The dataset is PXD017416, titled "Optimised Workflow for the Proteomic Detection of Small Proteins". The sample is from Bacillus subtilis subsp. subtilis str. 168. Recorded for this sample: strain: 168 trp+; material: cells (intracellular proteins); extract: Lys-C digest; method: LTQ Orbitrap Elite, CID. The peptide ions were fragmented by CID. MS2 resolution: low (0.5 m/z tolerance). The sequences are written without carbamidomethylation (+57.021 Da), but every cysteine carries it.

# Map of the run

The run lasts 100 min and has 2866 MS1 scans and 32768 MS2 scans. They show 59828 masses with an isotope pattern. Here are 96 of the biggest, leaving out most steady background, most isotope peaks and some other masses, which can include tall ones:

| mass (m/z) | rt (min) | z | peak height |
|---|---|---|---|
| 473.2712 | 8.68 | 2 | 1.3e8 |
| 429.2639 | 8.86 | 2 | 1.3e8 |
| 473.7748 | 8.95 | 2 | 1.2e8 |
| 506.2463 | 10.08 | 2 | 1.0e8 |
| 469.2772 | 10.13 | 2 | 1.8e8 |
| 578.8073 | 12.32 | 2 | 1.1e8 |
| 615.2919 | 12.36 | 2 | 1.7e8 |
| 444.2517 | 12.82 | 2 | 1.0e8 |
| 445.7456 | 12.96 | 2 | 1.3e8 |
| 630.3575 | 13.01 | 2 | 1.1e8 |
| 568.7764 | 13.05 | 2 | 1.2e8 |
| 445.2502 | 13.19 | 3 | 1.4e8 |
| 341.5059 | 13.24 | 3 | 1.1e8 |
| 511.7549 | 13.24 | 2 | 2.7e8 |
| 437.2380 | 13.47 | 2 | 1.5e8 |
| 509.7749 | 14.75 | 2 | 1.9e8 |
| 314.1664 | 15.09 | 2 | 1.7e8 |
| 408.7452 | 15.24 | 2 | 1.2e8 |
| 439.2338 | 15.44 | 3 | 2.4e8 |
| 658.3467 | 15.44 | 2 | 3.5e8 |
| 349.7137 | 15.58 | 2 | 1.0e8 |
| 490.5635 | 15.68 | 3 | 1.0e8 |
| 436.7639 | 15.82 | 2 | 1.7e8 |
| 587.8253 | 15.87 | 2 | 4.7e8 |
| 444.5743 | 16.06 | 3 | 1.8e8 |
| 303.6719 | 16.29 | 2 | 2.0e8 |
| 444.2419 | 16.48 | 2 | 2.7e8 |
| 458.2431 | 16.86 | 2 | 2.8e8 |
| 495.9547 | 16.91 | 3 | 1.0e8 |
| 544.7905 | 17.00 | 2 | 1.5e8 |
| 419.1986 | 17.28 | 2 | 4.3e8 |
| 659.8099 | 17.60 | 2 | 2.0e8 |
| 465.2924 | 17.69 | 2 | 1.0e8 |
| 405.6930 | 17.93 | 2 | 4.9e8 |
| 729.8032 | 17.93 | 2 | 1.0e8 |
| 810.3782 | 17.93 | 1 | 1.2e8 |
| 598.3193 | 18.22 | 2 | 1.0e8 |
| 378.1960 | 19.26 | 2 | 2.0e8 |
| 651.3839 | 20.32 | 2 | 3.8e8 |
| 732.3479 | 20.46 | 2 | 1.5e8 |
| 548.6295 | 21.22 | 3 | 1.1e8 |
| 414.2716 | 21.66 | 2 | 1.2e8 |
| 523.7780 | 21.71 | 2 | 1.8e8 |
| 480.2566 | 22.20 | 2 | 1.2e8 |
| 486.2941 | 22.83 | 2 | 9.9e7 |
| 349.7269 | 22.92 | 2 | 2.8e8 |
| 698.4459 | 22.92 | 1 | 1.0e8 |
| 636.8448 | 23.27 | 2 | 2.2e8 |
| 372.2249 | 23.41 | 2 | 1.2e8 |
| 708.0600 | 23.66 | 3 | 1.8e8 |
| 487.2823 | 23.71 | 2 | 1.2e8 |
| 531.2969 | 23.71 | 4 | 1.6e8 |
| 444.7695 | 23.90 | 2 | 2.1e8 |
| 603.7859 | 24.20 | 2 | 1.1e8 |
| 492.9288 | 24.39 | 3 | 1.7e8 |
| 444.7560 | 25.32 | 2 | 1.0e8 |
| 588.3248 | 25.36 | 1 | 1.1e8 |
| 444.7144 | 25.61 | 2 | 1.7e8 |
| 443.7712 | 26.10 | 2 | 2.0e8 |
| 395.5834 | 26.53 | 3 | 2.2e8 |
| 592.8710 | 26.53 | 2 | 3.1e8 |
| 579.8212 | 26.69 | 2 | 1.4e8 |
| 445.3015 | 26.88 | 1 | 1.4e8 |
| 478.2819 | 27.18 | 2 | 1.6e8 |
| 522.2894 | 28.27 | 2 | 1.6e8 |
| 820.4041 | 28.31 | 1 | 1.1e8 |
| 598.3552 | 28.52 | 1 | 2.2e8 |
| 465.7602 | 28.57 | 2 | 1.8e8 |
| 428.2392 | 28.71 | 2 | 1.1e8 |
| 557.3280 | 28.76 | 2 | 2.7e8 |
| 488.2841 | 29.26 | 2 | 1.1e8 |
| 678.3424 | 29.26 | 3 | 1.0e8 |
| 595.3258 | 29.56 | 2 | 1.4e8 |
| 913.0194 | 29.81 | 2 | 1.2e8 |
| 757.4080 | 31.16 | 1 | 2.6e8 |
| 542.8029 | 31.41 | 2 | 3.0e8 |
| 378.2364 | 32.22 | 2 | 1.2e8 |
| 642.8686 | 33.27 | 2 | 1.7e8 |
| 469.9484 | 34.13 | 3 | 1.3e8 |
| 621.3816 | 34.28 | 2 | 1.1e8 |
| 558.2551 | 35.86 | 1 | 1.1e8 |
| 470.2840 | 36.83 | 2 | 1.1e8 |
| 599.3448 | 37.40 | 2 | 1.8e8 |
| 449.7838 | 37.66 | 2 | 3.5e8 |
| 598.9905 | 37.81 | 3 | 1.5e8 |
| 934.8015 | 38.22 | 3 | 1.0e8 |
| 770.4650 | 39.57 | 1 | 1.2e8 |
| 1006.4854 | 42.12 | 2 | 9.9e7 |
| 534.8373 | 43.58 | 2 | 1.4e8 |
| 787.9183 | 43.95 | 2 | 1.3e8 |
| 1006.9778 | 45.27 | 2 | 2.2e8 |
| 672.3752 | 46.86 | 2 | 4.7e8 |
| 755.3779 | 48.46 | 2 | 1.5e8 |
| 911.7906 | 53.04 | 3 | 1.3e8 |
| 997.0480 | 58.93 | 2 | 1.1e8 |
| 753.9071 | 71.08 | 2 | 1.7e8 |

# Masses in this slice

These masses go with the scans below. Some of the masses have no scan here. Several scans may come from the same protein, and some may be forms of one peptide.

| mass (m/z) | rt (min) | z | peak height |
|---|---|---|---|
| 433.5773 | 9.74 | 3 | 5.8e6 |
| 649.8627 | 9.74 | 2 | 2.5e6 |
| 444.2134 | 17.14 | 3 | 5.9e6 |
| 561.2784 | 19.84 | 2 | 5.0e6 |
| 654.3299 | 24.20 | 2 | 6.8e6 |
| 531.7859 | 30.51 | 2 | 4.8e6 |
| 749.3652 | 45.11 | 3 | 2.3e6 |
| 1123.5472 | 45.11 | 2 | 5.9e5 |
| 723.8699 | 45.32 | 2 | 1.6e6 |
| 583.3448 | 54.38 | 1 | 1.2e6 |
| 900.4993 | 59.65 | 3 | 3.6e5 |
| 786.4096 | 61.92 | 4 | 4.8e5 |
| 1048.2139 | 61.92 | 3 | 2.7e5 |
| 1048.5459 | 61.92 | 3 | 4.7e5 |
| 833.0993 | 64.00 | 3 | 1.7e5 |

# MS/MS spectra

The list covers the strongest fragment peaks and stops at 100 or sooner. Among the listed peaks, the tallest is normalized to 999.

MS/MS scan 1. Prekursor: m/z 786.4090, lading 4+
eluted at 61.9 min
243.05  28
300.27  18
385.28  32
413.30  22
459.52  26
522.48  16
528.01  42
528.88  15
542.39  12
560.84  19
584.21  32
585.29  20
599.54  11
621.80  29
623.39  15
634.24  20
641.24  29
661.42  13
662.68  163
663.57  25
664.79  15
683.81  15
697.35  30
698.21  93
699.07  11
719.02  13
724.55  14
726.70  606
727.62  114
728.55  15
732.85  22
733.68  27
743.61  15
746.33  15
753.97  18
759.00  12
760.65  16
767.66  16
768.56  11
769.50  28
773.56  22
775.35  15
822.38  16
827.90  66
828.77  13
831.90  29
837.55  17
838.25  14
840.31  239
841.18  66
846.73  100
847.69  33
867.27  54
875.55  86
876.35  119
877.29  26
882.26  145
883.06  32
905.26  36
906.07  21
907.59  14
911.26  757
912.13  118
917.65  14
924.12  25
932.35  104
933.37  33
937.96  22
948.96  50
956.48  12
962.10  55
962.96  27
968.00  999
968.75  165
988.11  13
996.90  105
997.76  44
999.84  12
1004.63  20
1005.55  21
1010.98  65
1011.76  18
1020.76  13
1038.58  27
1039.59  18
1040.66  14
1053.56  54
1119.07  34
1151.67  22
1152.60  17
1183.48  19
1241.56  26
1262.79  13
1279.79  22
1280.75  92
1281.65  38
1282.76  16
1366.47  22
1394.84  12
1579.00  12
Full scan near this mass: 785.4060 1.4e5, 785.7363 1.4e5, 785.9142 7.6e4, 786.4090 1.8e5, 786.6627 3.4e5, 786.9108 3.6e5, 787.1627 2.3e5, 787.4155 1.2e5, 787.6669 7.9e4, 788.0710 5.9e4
Peak assignments:
| m/z | ion |
|---|---|
| 243.05 | b2 |
| 385.28 | a4 |
| 413.30 | b4 |
| 528.01 | y9^2+ |
| 662.68 | y12^2+ |
| 698.21 | y13^2+ |
| 726.70 | y14^2+ |
| 840.31 | y16^2+ |
| 846.73 | b15^2+ |
| 875.55 | y17^2+ |
| 882.26 | y24^3+ |
| 911.26 | y25^3+ |
| 932.35 | y18^2+ |
| 996.90 | y19^2+ |
| 1038.58 | b9 |
| 1039.59 | b9 M+1 |
| 1151.67 | b10 |
| 1152.60 | b10 M+1 |
| 1280.75 | b11 |
| 1281.65 | b11 M+1 |
Candidate sequences:
  LEGISYDEMLELANLGAGVLHPRAVEFAK (prob. 99%)
Source protein: Aspartokinase 2 (lysC, P08495)

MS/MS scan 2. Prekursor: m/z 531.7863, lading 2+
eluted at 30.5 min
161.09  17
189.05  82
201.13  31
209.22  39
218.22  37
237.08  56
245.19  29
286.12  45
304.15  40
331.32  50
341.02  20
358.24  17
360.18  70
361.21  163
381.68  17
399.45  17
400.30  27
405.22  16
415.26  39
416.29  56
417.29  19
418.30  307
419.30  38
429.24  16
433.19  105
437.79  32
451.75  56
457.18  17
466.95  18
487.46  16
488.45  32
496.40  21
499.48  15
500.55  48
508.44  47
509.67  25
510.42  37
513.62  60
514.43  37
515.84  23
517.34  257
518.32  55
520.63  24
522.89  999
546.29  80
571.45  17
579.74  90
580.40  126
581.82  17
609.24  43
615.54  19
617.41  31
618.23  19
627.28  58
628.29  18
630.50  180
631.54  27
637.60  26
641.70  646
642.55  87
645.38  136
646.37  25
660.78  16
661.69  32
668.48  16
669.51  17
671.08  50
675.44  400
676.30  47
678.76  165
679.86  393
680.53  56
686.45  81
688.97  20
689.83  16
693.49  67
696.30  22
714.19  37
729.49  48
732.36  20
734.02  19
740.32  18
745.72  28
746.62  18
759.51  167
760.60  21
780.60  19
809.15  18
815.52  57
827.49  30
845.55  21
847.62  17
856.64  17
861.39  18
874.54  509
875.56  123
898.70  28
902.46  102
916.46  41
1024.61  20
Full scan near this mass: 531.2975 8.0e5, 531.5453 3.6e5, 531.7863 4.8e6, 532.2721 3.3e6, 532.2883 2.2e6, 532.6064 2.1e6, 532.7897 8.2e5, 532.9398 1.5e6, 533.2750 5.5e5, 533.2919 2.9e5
Peak assignments:
| m/z | ion |
|---|---|
| 189.05 | b2 |
| 201.13 | y2-NH3 |
| 218.22 | y2 |
| 286.12 | b3-H2O |
| 304.15 | b3 |
| 331.32 | y3 |
| 400.30 | y4-H2O |
| 415.26 | b4-H2O |
| 418.30 | y4 |
| 419.30 | y4 M+1 |
| 433.19 | b4 |
| 437.79 | y8^2+ |
| 517.34 | y5 |
| 522.89 | precursor-H2O^2+ |
| 546.29 | b5 |
| 627.28 | b6-H2O |
| 628.29 | b6-H2O M+1 |
| 630.50 | y6 |
| 631.54 | y6 M+1 |
| 645.38 | b6 |
| 646.37 | b6 M+1 |
| 732.36 | b7 |
| 759.51 | y7 |
| 760.60 | y7 M+1 |
| 827.49 | b8-H2O |
| 845.55 | b8 |
| 874.54 | y8 |
| 875.56 | y8 M+1 |
| 916.46 | b9 |
Candidate sequences:
  STDELVSLAK (prob. 99%)
Source protein: Aspartokinase 2 (lysC, P08495)

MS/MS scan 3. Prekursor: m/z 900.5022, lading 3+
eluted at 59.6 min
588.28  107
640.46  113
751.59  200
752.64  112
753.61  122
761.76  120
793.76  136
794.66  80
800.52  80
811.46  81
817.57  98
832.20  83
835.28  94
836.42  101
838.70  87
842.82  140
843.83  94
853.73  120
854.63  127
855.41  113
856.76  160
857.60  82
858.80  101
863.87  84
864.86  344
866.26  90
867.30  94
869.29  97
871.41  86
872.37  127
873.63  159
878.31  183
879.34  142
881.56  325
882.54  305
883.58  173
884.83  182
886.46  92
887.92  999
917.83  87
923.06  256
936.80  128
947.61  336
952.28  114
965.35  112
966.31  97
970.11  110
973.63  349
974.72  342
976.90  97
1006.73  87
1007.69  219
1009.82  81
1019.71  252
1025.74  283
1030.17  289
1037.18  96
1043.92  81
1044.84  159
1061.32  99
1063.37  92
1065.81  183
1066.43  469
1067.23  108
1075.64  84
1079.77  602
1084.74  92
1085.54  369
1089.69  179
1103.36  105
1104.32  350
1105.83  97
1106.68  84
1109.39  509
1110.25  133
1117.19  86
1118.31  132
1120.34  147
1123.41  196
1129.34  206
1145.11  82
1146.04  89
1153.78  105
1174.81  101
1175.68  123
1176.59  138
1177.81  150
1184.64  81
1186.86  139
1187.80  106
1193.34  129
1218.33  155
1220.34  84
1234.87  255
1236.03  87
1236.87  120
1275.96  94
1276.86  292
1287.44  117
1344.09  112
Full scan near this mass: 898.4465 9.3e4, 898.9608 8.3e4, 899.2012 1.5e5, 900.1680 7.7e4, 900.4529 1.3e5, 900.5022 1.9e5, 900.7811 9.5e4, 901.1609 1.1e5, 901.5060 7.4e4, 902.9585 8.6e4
Peak assignments:
| m/z | ion |
|---|---|
| 640.46 | b6 or b12^2+ |
| 751.59 | y6 |
| 752.64 | y6 M+1 |
| 753.61 | b7 |
| 761.76 | b14^2+ |
| 854.63 | b8 |
| 864.86 | y7 |
| 887.92 | y15^2+ |
| 973.63 | y17^2+ |
| 1030.17 | y18^2+ |
| 1079.77 | y19^2+ |
| 1120.34 | b20^2+ or y20-H2O^2+ |
| 1129.34 | y20^2+ |
| 1177.81 | y10 |
| 1193.34 | y21^2+ |
| 1220.34 | b22^2+ |
| 1276.86 | b23^2+ |
Candidate sequences:
  DVVQVVITAPTRELANQIYQEALK picked at isotope +1 (prob. 99%)
Source protein: DEAD-box ATP-dependent RNA helicase CshB (cshB, P54475)

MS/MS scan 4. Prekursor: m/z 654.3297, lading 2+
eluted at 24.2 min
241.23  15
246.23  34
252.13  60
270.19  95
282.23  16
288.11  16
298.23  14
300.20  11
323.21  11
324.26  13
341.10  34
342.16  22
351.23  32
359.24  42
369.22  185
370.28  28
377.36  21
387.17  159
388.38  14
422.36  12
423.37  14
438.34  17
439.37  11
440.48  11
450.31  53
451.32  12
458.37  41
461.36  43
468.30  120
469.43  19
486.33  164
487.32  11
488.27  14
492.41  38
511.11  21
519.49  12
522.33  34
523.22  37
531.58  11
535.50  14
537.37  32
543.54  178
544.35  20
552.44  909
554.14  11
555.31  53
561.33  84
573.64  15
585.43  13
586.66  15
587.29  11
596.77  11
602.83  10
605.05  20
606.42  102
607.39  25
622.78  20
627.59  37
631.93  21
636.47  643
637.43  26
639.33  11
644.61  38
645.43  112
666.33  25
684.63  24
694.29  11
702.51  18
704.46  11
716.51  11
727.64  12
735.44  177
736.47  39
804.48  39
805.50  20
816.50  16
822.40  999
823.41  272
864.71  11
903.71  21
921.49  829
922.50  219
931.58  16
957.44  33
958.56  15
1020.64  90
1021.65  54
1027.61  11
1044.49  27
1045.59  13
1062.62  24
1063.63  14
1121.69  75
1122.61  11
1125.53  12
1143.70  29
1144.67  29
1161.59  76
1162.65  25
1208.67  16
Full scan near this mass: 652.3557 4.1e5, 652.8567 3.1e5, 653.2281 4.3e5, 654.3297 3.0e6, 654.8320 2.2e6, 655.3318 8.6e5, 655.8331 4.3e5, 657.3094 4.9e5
Peak assignments:
| m/z | ion |
|---|---|
| 246.23 | y2 |
| 270.19 | b3-H2O |
| 369.22 | b4-H2O |
| 370.28 | b4-H2O M+1 |
| 377.36 | y3 |
| 387.17 | b4 |
| 458.37 | a5 |
| 461.36 | y8^2+ |
| 468.30 | b5-H2O |
| 469.43 | b5-H2O M+1 |
| 486.33 | b5 |
| 487.32 | b5 M+1 |
| 492.41 | y4 |
| 552.44 | y10-H2O^2+ |
| 555.31 | b6-H2O |
| 561.33 | y10^2+ |
| 605.05 | y11^2+ |
| 606.42 | y5 |
| 607.39 | y5 M+1 |
| 645.43 | precursor-H2O^2+ |
| 735.44 | y6 |
| 736.47 | y6 M+1 |
| 804.48 | y7-H2O |
| 822.40 | y7 |
| 823.41 | y7 M+1 |
| 921.49 | y8 |
| 922.50 | y8 M+1 |
| 1020.64 | y9 |
| 1021.65 | y9 M+1 |
| 1044.49 | b10-H2O |
| 1062.62 | b10 |
| 1063.63 | b10 M+1 |
| 1121.69 | y10 |
| 1122.61 | y10 M+1 |
| 1143.70 | b11-H2O |
| 1161.59 | b11 |
| 1162.65 | b11 M+1 |
Candidate sequences:
  VSTVVSENDMVK (prob. 99%)
Source protein: Aspartokinase 2 (lysC, P08495)

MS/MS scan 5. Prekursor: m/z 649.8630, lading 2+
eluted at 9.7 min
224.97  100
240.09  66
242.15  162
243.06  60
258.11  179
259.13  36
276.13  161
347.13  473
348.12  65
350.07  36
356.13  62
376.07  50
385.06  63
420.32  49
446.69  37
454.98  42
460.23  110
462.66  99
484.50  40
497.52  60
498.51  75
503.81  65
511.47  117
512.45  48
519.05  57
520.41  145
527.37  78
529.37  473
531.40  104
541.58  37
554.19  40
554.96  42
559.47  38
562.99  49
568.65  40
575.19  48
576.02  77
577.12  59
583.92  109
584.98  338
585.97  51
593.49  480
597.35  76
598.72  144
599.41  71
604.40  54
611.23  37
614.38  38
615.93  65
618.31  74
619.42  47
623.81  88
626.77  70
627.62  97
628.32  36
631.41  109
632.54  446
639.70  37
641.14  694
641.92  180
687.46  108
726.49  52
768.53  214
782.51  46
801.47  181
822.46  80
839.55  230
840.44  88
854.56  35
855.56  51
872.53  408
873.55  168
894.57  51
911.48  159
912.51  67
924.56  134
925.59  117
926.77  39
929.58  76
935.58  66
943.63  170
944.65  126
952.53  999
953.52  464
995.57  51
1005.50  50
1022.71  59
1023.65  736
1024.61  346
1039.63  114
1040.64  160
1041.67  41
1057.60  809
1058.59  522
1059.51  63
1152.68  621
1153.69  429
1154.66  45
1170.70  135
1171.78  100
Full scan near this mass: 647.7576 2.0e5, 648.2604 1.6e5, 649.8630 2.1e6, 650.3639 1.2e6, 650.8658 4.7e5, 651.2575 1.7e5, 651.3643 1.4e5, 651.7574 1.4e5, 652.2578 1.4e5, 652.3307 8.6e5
Peak assignments:
| m/z | ion |
|---|---|
| 242.15 | b2 |
| 258.11 | y2-H2O |
| 276.13 | y2 |
| 347.13 | y3 |
| 356.13 | b3 |
| 460.23 | y4 |
| 520.41 | y10-H2O^2+ |
| 529.37 | y10^2+ |
| 531.40 | y5 |
| 593.49 | y11^2+ |
| 641.14 | precursor-H2O^2+ |
| 687.46 | y6 |
| 768.53 | b7 |
| 801.47 | y7 |
| 822.46 | b8-NH3 |
| 839.55 | b8 |
| 840.44 | b8 M+1 |
| 854.56 | y8-H2O |
| 855.56 | y8-NH3 |
| 872.53 | y8 |
| 873.55 | y8 M+1 |
| 924.56 | a9 |
| 935.58 | b9-NH3 |
| 943.63 | y9 |
| 944.65 | y9 M+1 |
| 952.53 | b9 |
| 953.52 | b9 M+1 |
| 995.57 | a10 |
| 1005.50 | b10-H2O |
| 1023.65 | b10 |
| 1024.61 | b10 M+1 |
| 1039.63 | y10-H2O |
| 1040.64 | y10-NH3 |
| 1041.67 | y10-NH3 M+1 |
| 1057.60 | y10 |
| 1058.59 | y10 M+1 |
| 1152.68 | b11 |
| 1153.69 | b11 M+1 |
Candidate sequences:
  IQNAANRAIAEK (prob. 99%)
Source protein: Aspartokinase 2 (lysC, P08495)

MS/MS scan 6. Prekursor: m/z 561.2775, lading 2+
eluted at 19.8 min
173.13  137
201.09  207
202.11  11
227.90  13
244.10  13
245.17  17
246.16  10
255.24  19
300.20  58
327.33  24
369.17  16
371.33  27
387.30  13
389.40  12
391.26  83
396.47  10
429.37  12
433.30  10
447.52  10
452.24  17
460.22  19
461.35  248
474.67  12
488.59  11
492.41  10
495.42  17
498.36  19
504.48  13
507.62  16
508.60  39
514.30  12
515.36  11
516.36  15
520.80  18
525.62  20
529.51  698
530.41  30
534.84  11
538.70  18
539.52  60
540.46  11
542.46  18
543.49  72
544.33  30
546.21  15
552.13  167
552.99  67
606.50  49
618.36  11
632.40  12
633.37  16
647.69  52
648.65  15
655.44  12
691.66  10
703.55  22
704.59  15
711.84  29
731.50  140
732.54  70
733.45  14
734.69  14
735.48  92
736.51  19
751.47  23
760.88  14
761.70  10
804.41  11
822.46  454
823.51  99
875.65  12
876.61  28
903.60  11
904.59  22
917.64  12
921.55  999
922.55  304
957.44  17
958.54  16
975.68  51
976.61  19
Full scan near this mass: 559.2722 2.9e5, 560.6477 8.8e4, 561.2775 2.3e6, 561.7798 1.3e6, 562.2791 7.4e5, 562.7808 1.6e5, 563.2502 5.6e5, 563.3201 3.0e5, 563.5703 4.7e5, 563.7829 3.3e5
Relative to scan 4, this peptide measures about 186.10 Da lighter. Recurring here: that scan's y5, y6, y7, y8 and y8^2+. Moved by the same mass: that scan's b4 to 201.09 (b2 here), b5 to 300.20 (b3 here), b10 to 876.61 (b8 here), b11 to 975.68 (b9 here).
Peak assignments:
| m/z | ion |
|---|---|
| 173.13 | a2 |
| 201.09 | b2 |
| 300.20 | b3 |
| 461.35 | y8^2+ |
| 552.13 | precursor-H2O^2+ |
| 606.50 | y5 |
| 735.48 | y6 |
| 736.51 | y6 M+1 |
| 822.46 | y7 |
| 823.51 | y7 M+1 |
| 876.61 | b8 |
| 904.59 | y8-NH3 |
| 921.55 | y8 |
| 922.55 | y8 M+1 |
| 975.68 | b9 |
| 976.61 | b9 M+1 |
Candidate sequences:
  TVVSENDMVK (prob. 99%)
Source protein: Aspartokinase 2 (lysC, P08495)

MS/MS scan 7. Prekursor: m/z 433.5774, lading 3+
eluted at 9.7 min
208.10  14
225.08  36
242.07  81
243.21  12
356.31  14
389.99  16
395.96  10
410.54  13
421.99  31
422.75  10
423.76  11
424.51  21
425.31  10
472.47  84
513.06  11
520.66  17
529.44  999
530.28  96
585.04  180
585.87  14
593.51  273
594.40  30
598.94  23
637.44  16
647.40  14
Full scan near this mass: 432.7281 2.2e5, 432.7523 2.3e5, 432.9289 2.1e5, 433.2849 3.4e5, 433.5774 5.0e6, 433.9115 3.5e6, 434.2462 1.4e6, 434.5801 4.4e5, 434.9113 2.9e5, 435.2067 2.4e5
The same neutral mass as scan 5, in a different charge state and at about the same time. Shared peaks include scan 5's b2, y10^2+ and y11^2+.
Peak assignments:
| m/z | ion |
|---|---|
| 225.08 | b2-NH3 |
| 242.07 | b2 |
| 472.47 | y9^2+ |
| 529.44 | y10^2+ |
| 593.51 | y11^2+ |
Candidate sequences:
  IQNAANRAIAEK (prob. 90%)
Source protein: Aspartokinase 2 (lysC, P08495)

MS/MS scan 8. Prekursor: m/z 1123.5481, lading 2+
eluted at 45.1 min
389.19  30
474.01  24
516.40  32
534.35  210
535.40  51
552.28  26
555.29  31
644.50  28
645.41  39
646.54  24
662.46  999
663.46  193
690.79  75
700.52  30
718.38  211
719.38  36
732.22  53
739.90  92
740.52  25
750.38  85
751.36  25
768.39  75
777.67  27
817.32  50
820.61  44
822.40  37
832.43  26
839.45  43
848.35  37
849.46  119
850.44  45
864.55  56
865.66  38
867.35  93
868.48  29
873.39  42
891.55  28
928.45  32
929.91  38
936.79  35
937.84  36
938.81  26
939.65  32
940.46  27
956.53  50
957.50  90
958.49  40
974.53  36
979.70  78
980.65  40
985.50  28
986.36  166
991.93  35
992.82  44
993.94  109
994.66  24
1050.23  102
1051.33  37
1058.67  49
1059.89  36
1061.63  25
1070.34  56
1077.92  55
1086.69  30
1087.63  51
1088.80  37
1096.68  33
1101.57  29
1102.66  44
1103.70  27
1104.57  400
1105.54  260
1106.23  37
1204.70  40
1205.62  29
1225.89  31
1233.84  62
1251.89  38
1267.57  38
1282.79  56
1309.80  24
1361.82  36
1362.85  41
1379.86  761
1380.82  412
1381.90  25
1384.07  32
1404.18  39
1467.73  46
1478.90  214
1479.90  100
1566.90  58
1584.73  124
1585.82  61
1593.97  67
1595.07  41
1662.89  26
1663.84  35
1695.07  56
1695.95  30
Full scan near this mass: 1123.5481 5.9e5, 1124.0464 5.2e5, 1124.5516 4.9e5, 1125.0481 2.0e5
Peak assignments:
| m/z | ion |
|---|---|
| 389.19 | b3 |
| 534.35 | b4-H2O |
| 535.40 | b4-H2O M+1 |
| 552.28 | b4 |
| 644.50 | y5-H2O |
| 645.41 | y5-NH3 |
| 662.46 | y5 |
| 663.46 | y5 M+1 |
| 739.90 | y13^2+ |
| 750.38 | b6-H2O |
| 768.39 | b6 |
| 839.45 | a7 |
| 849.46 | b7-H2O |
| 867.35 | b7 |
| 868.48 | b7 M+1 |
| 979.70 | y8 |
| 980.65 | y8 M+1 |
| 986.36 | y17^2+ |
| 1102.66 | b10-H2O |
| 1103.70 | b10-H2O M+1 |
| 1267.57 | b11 |
| 1282.79 | y11 |
| 1361.82 | y12-H2O |
| 1362.85 | y12-NH3 |
| 1379.86 | y12 |
| 1380.82 | y12 M+1 |
| 1478.90 | y13 |
| 1479.90 | y13 M+1 |
| 1584.73 | b14 |
| 1585.82 | b14 M+1 |
| 1593.97 | y14 |
| 1595.07 | y14 M+1 |
| 1663.84 | b15-H2O |
Candidate sequences:
  CDIYTDVPGVFTTDPRYVK (prob. 99%)
Source protein: Aspartokinase 2 (lysC, P08495)

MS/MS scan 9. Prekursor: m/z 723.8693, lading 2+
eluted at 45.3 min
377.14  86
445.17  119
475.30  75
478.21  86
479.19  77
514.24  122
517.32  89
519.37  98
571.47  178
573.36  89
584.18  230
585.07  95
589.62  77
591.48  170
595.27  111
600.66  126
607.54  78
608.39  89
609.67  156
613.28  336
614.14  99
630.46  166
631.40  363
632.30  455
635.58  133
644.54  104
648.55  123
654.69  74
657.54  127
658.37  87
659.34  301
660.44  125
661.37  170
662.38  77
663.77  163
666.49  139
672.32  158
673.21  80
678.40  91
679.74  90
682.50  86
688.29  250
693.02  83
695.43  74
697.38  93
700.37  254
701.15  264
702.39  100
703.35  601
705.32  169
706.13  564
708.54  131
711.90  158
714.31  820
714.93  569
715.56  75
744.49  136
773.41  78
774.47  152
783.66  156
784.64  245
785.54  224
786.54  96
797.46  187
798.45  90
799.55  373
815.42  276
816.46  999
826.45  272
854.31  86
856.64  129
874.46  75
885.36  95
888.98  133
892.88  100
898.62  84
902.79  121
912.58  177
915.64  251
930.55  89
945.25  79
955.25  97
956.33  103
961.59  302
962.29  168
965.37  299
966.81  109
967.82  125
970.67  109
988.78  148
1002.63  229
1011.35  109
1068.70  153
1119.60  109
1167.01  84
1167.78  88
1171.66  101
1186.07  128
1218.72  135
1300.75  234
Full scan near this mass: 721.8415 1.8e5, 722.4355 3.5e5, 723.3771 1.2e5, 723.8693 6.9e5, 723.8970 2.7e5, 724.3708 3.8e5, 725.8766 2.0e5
Peak assignments:
| m/z | ion |
|---|---|
| 445.17 | b4 |
| 514.24 | b5-H2O |
| 517.32 | y4 |
| 613.28 | b6-H2O |
| 614.14 | b6-H2O M+1 |
| 631.40 | b6 |
| 632.30 | y5 |
| 703.35 | y6 |
| 714.93 | precursor-H2O^2+ |
| 744.49 | b7 |
| 797.46 | b8-H2O |
| 798.45 | b8-H2O M+1 |
| 815.42 | b8 |
| 816.46 | y7 |
| 915.64 | y8 |
| 930.55 | b9 |
| 1002.63 | y9 |
| 1171.66 | b11 |
| 1218.72 | y11 |
| 1300.75 | b12 |
Candidate sequences:
  DIDTSVLADQLEK (prob. 99%)
Source protein: Aspartokinase 2 (lysC, P08495)

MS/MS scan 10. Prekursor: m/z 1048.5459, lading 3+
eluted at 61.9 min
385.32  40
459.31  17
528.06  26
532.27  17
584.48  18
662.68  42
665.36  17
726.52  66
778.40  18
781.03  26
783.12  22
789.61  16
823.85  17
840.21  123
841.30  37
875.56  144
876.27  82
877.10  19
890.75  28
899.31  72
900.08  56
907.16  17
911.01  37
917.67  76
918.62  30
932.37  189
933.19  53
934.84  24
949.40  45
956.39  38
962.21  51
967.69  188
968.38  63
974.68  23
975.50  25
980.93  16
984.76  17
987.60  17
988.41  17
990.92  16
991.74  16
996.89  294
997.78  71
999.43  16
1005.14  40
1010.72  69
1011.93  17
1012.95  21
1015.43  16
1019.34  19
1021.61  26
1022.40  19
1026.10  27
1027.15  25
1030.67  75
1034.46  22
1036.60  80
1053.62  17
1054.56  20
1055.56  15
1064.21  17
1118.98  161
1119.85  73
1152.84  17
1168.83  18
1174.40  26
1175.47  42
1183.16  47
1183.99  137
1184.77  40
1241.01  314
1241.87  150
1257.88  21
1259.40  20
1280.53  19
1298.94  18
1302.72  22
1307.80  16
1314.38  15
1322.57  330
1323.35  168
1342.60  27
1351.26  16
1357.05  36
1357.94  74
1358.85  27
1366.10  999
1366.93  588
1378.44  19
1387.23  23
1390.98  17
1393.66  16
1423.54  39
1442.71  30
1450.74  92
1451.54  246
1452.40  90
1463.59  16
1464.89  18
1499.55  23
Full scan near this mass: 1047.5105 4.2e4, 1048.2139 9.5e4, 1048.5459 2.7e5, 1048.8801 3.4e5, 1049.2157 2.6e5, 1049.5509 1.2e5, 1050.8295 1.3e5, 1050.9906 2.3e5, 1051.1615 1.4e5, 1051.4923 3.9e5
Peak assignments:
| m/z | ion |
|---|---|
| 840.21 | y16^2+ |
| 875.56 | b16^2+ or y17^2+ |
| 899.31 | y8-H2O |
| 932.37 | y18^2+ |
| 967.69 | y27^3+ |
| 996.89 | y19^2+ |
| 1036.60 | b20-H2O^2+ |
| 1054.56 | y9 |
| 1055.56 | y9 M+1 |
| 1118.98 | y21^2+ |
| 1183.99 | y22^2+ |
| 1241.01 | y23^2+ |
| 1322.57 | y24^2+ |
| 1366.10 | y25^2+ |
| 1451.54 | y14 |
| 1452.40 | y14 M+1 |
Candidate sequences:
  LEGISYDEMLELAN(deam)LGAGVLHPRAVEFAK (prob. 50%)
  LEGISYDEMLELANLGAGVLHPRAVEFAK picked at isotope +1 (prob. 25%)
Source protein: Aspartokinase 2 (lysC, P08495), if the peptide is right

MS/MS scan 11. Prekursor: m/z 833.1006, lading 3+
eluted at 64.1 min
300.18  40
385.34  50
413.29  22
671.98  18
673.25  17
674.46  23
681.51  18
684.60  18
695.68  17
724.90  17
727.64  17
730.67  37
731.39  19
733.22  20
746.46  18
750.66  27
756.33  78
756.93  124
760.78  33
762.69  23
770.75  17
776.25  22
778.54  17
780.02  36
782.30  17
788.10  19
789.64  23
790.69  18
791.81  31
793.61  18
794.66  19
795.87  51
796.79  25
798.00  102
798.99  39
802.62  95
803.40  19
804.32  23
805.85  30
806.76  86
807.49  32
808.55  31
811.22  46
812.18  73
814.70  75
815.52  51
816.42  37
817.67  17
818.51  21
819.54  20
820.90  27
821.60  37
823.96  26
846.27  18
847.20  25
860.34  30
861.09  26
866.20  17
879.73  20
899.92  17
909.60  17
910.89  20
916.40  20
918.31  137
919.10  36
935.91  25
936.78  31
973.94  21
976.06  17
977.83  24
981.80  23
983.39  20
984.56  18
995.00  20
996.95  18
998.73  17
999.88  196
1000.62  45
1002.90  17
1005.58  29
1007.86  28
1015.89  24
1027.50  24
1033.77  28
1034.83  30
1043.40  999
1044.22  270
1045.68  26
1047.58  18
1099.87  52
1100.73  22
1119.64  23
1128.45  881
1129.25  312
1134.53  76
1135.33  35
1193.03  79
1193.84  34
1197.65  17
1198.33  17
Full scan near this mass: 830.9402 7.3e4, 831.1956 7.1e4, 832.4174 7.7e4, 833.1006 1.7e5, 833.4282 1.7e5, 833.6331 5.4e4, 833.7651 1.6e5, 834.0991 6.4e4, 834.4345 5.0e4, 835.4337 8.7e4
Peak assignments:
| m/z | ion |
|---|---|
| 300.18 | b3 |
| 413.29 | b4 |
| 730.67 | y14^2+ |
| 806.76 | y8 |
| 918.31 | y17^2+ |
| 999.88 | y18^2+ |
| 1043.40 | y19^2+ |
| 1128.45 | y21^2+ |
Candidate sequences:
  LEGISYDEMLELANLGAGVLHPR (prob. 99%)
Source protein: Aspartokinase 2 (lysC, P08495)

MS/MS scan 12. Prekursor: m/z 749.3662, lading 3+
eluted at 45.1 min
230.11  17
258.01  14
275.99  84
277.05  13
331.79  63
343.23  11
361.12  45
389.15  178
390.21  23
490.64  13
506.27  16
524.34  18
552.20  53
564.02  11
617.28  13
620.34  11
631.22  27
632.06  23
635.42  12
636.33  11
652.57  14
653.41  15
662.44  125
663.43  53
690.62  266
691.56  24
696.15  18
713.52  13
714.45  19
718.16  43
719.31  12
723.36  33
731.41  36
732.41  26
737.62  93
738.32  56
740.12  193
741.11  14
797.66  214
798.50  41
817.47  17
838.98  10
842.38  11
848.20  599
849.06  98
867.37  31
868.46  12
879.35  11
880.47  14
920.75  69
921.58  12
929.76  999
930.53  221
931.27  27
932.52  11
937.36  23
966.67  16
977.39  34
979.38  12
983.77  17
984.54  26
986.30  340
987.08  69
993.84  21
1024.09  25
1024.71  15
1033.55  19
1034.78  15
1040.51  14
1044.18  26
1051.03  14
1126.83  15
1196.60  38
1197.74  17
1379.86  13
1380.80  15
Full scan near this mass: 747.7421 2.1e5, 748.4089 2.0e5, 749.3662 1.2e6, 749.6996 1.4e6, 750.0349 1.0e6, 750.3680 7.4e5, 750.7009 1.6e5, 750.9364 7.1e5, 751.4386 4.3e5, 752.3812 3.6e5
Same neutral mass as scan 8, in a different charge state and at about the same time. Shared peaks include scan 8's b3, b4, b7, y5, y13^2+ and y17^2+.
Peak assignments:
| m/z | ion |
|---|---|
| 275.99 | b2 |
| 331.79 | y5^2+ |
| 361.12 | a3 |
| 389.15 | b3 |
| 390.21 | b3 M+1 |
| 552.20 | b4 |
| 662.44 | y5 |
| 663.43 | y5 M+1 |
| 690.62 | y12^2+ |
| 740.12 | y13^2+ |
| 797.66 | y14^2+ |
| 848.20 | y15^2+ |
| 867.37 | b7 |
| 868.46 | b7 M+1 |
| 929.76 | y16^2+ |
| 986.30 | y17^2+ |
Candidate sequences:
  CDIYTDVPGVFTTDPRYVK (prob. 99%)
Source protein: Aspartokinase 2 (lysC, P08495)

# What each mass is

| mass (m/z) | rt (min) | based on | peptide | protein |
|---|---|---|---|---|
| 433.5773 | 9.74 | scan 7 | IQNAANRAIAEK | lysC |
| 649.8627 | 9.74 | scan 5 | IQNAANRAIAEK | lysC |
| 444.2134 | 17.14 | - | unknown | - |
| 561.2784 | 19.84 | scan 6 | TVVSENDMVK | lysC |
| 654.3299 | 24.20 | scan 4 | VSTVVSENDMVK | lysC |
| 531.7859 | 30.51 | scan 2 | STDELVSLAK | lysC |
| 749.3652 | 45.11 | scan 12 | CDIYTDVPGVFTTDPRYVK | lysC |
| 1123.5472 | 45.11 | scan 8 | CDIYTDVPGVFTTDPRYVK | lysC |
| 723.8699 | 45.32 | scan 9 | DIDTSVLADQLEK | lysC |
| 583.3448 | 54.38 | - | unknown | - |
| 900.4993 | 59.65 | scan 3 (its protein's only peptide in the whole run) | DVVQVVITAPTRELANQIYQEALK picked at isotope +1 | cshB (rests on one peptide) |
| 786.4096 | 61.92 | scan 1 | LEGISYDEMLELANLGAGVLHPRAVEFAK | lysC |
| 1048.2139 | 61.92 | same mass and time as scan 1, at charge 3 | LEGISYDEMLELANLGAGVLHPRAVEFAK | lysC |
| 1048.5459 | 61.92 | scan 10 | LEGISYDEMLELAN(deam)LGAGVLHPRAVEFAK (only a guess) | lysC, if the peptide is right |
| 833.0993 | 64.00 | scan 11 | LEGISYDEMLELANLGAGVLHPR | lysC |

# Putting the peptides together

- Scans 1, 2, 4, 5, 6, 7, 8, 9, 11 and 12: 8 peptides of Aspartokinase 2 (lysC, P08495). These scans cover residues 19-30, 46-55, 115-127, 169-187, 192-220 and 379-390 of its 408 residues. Scan 10 may belong here too.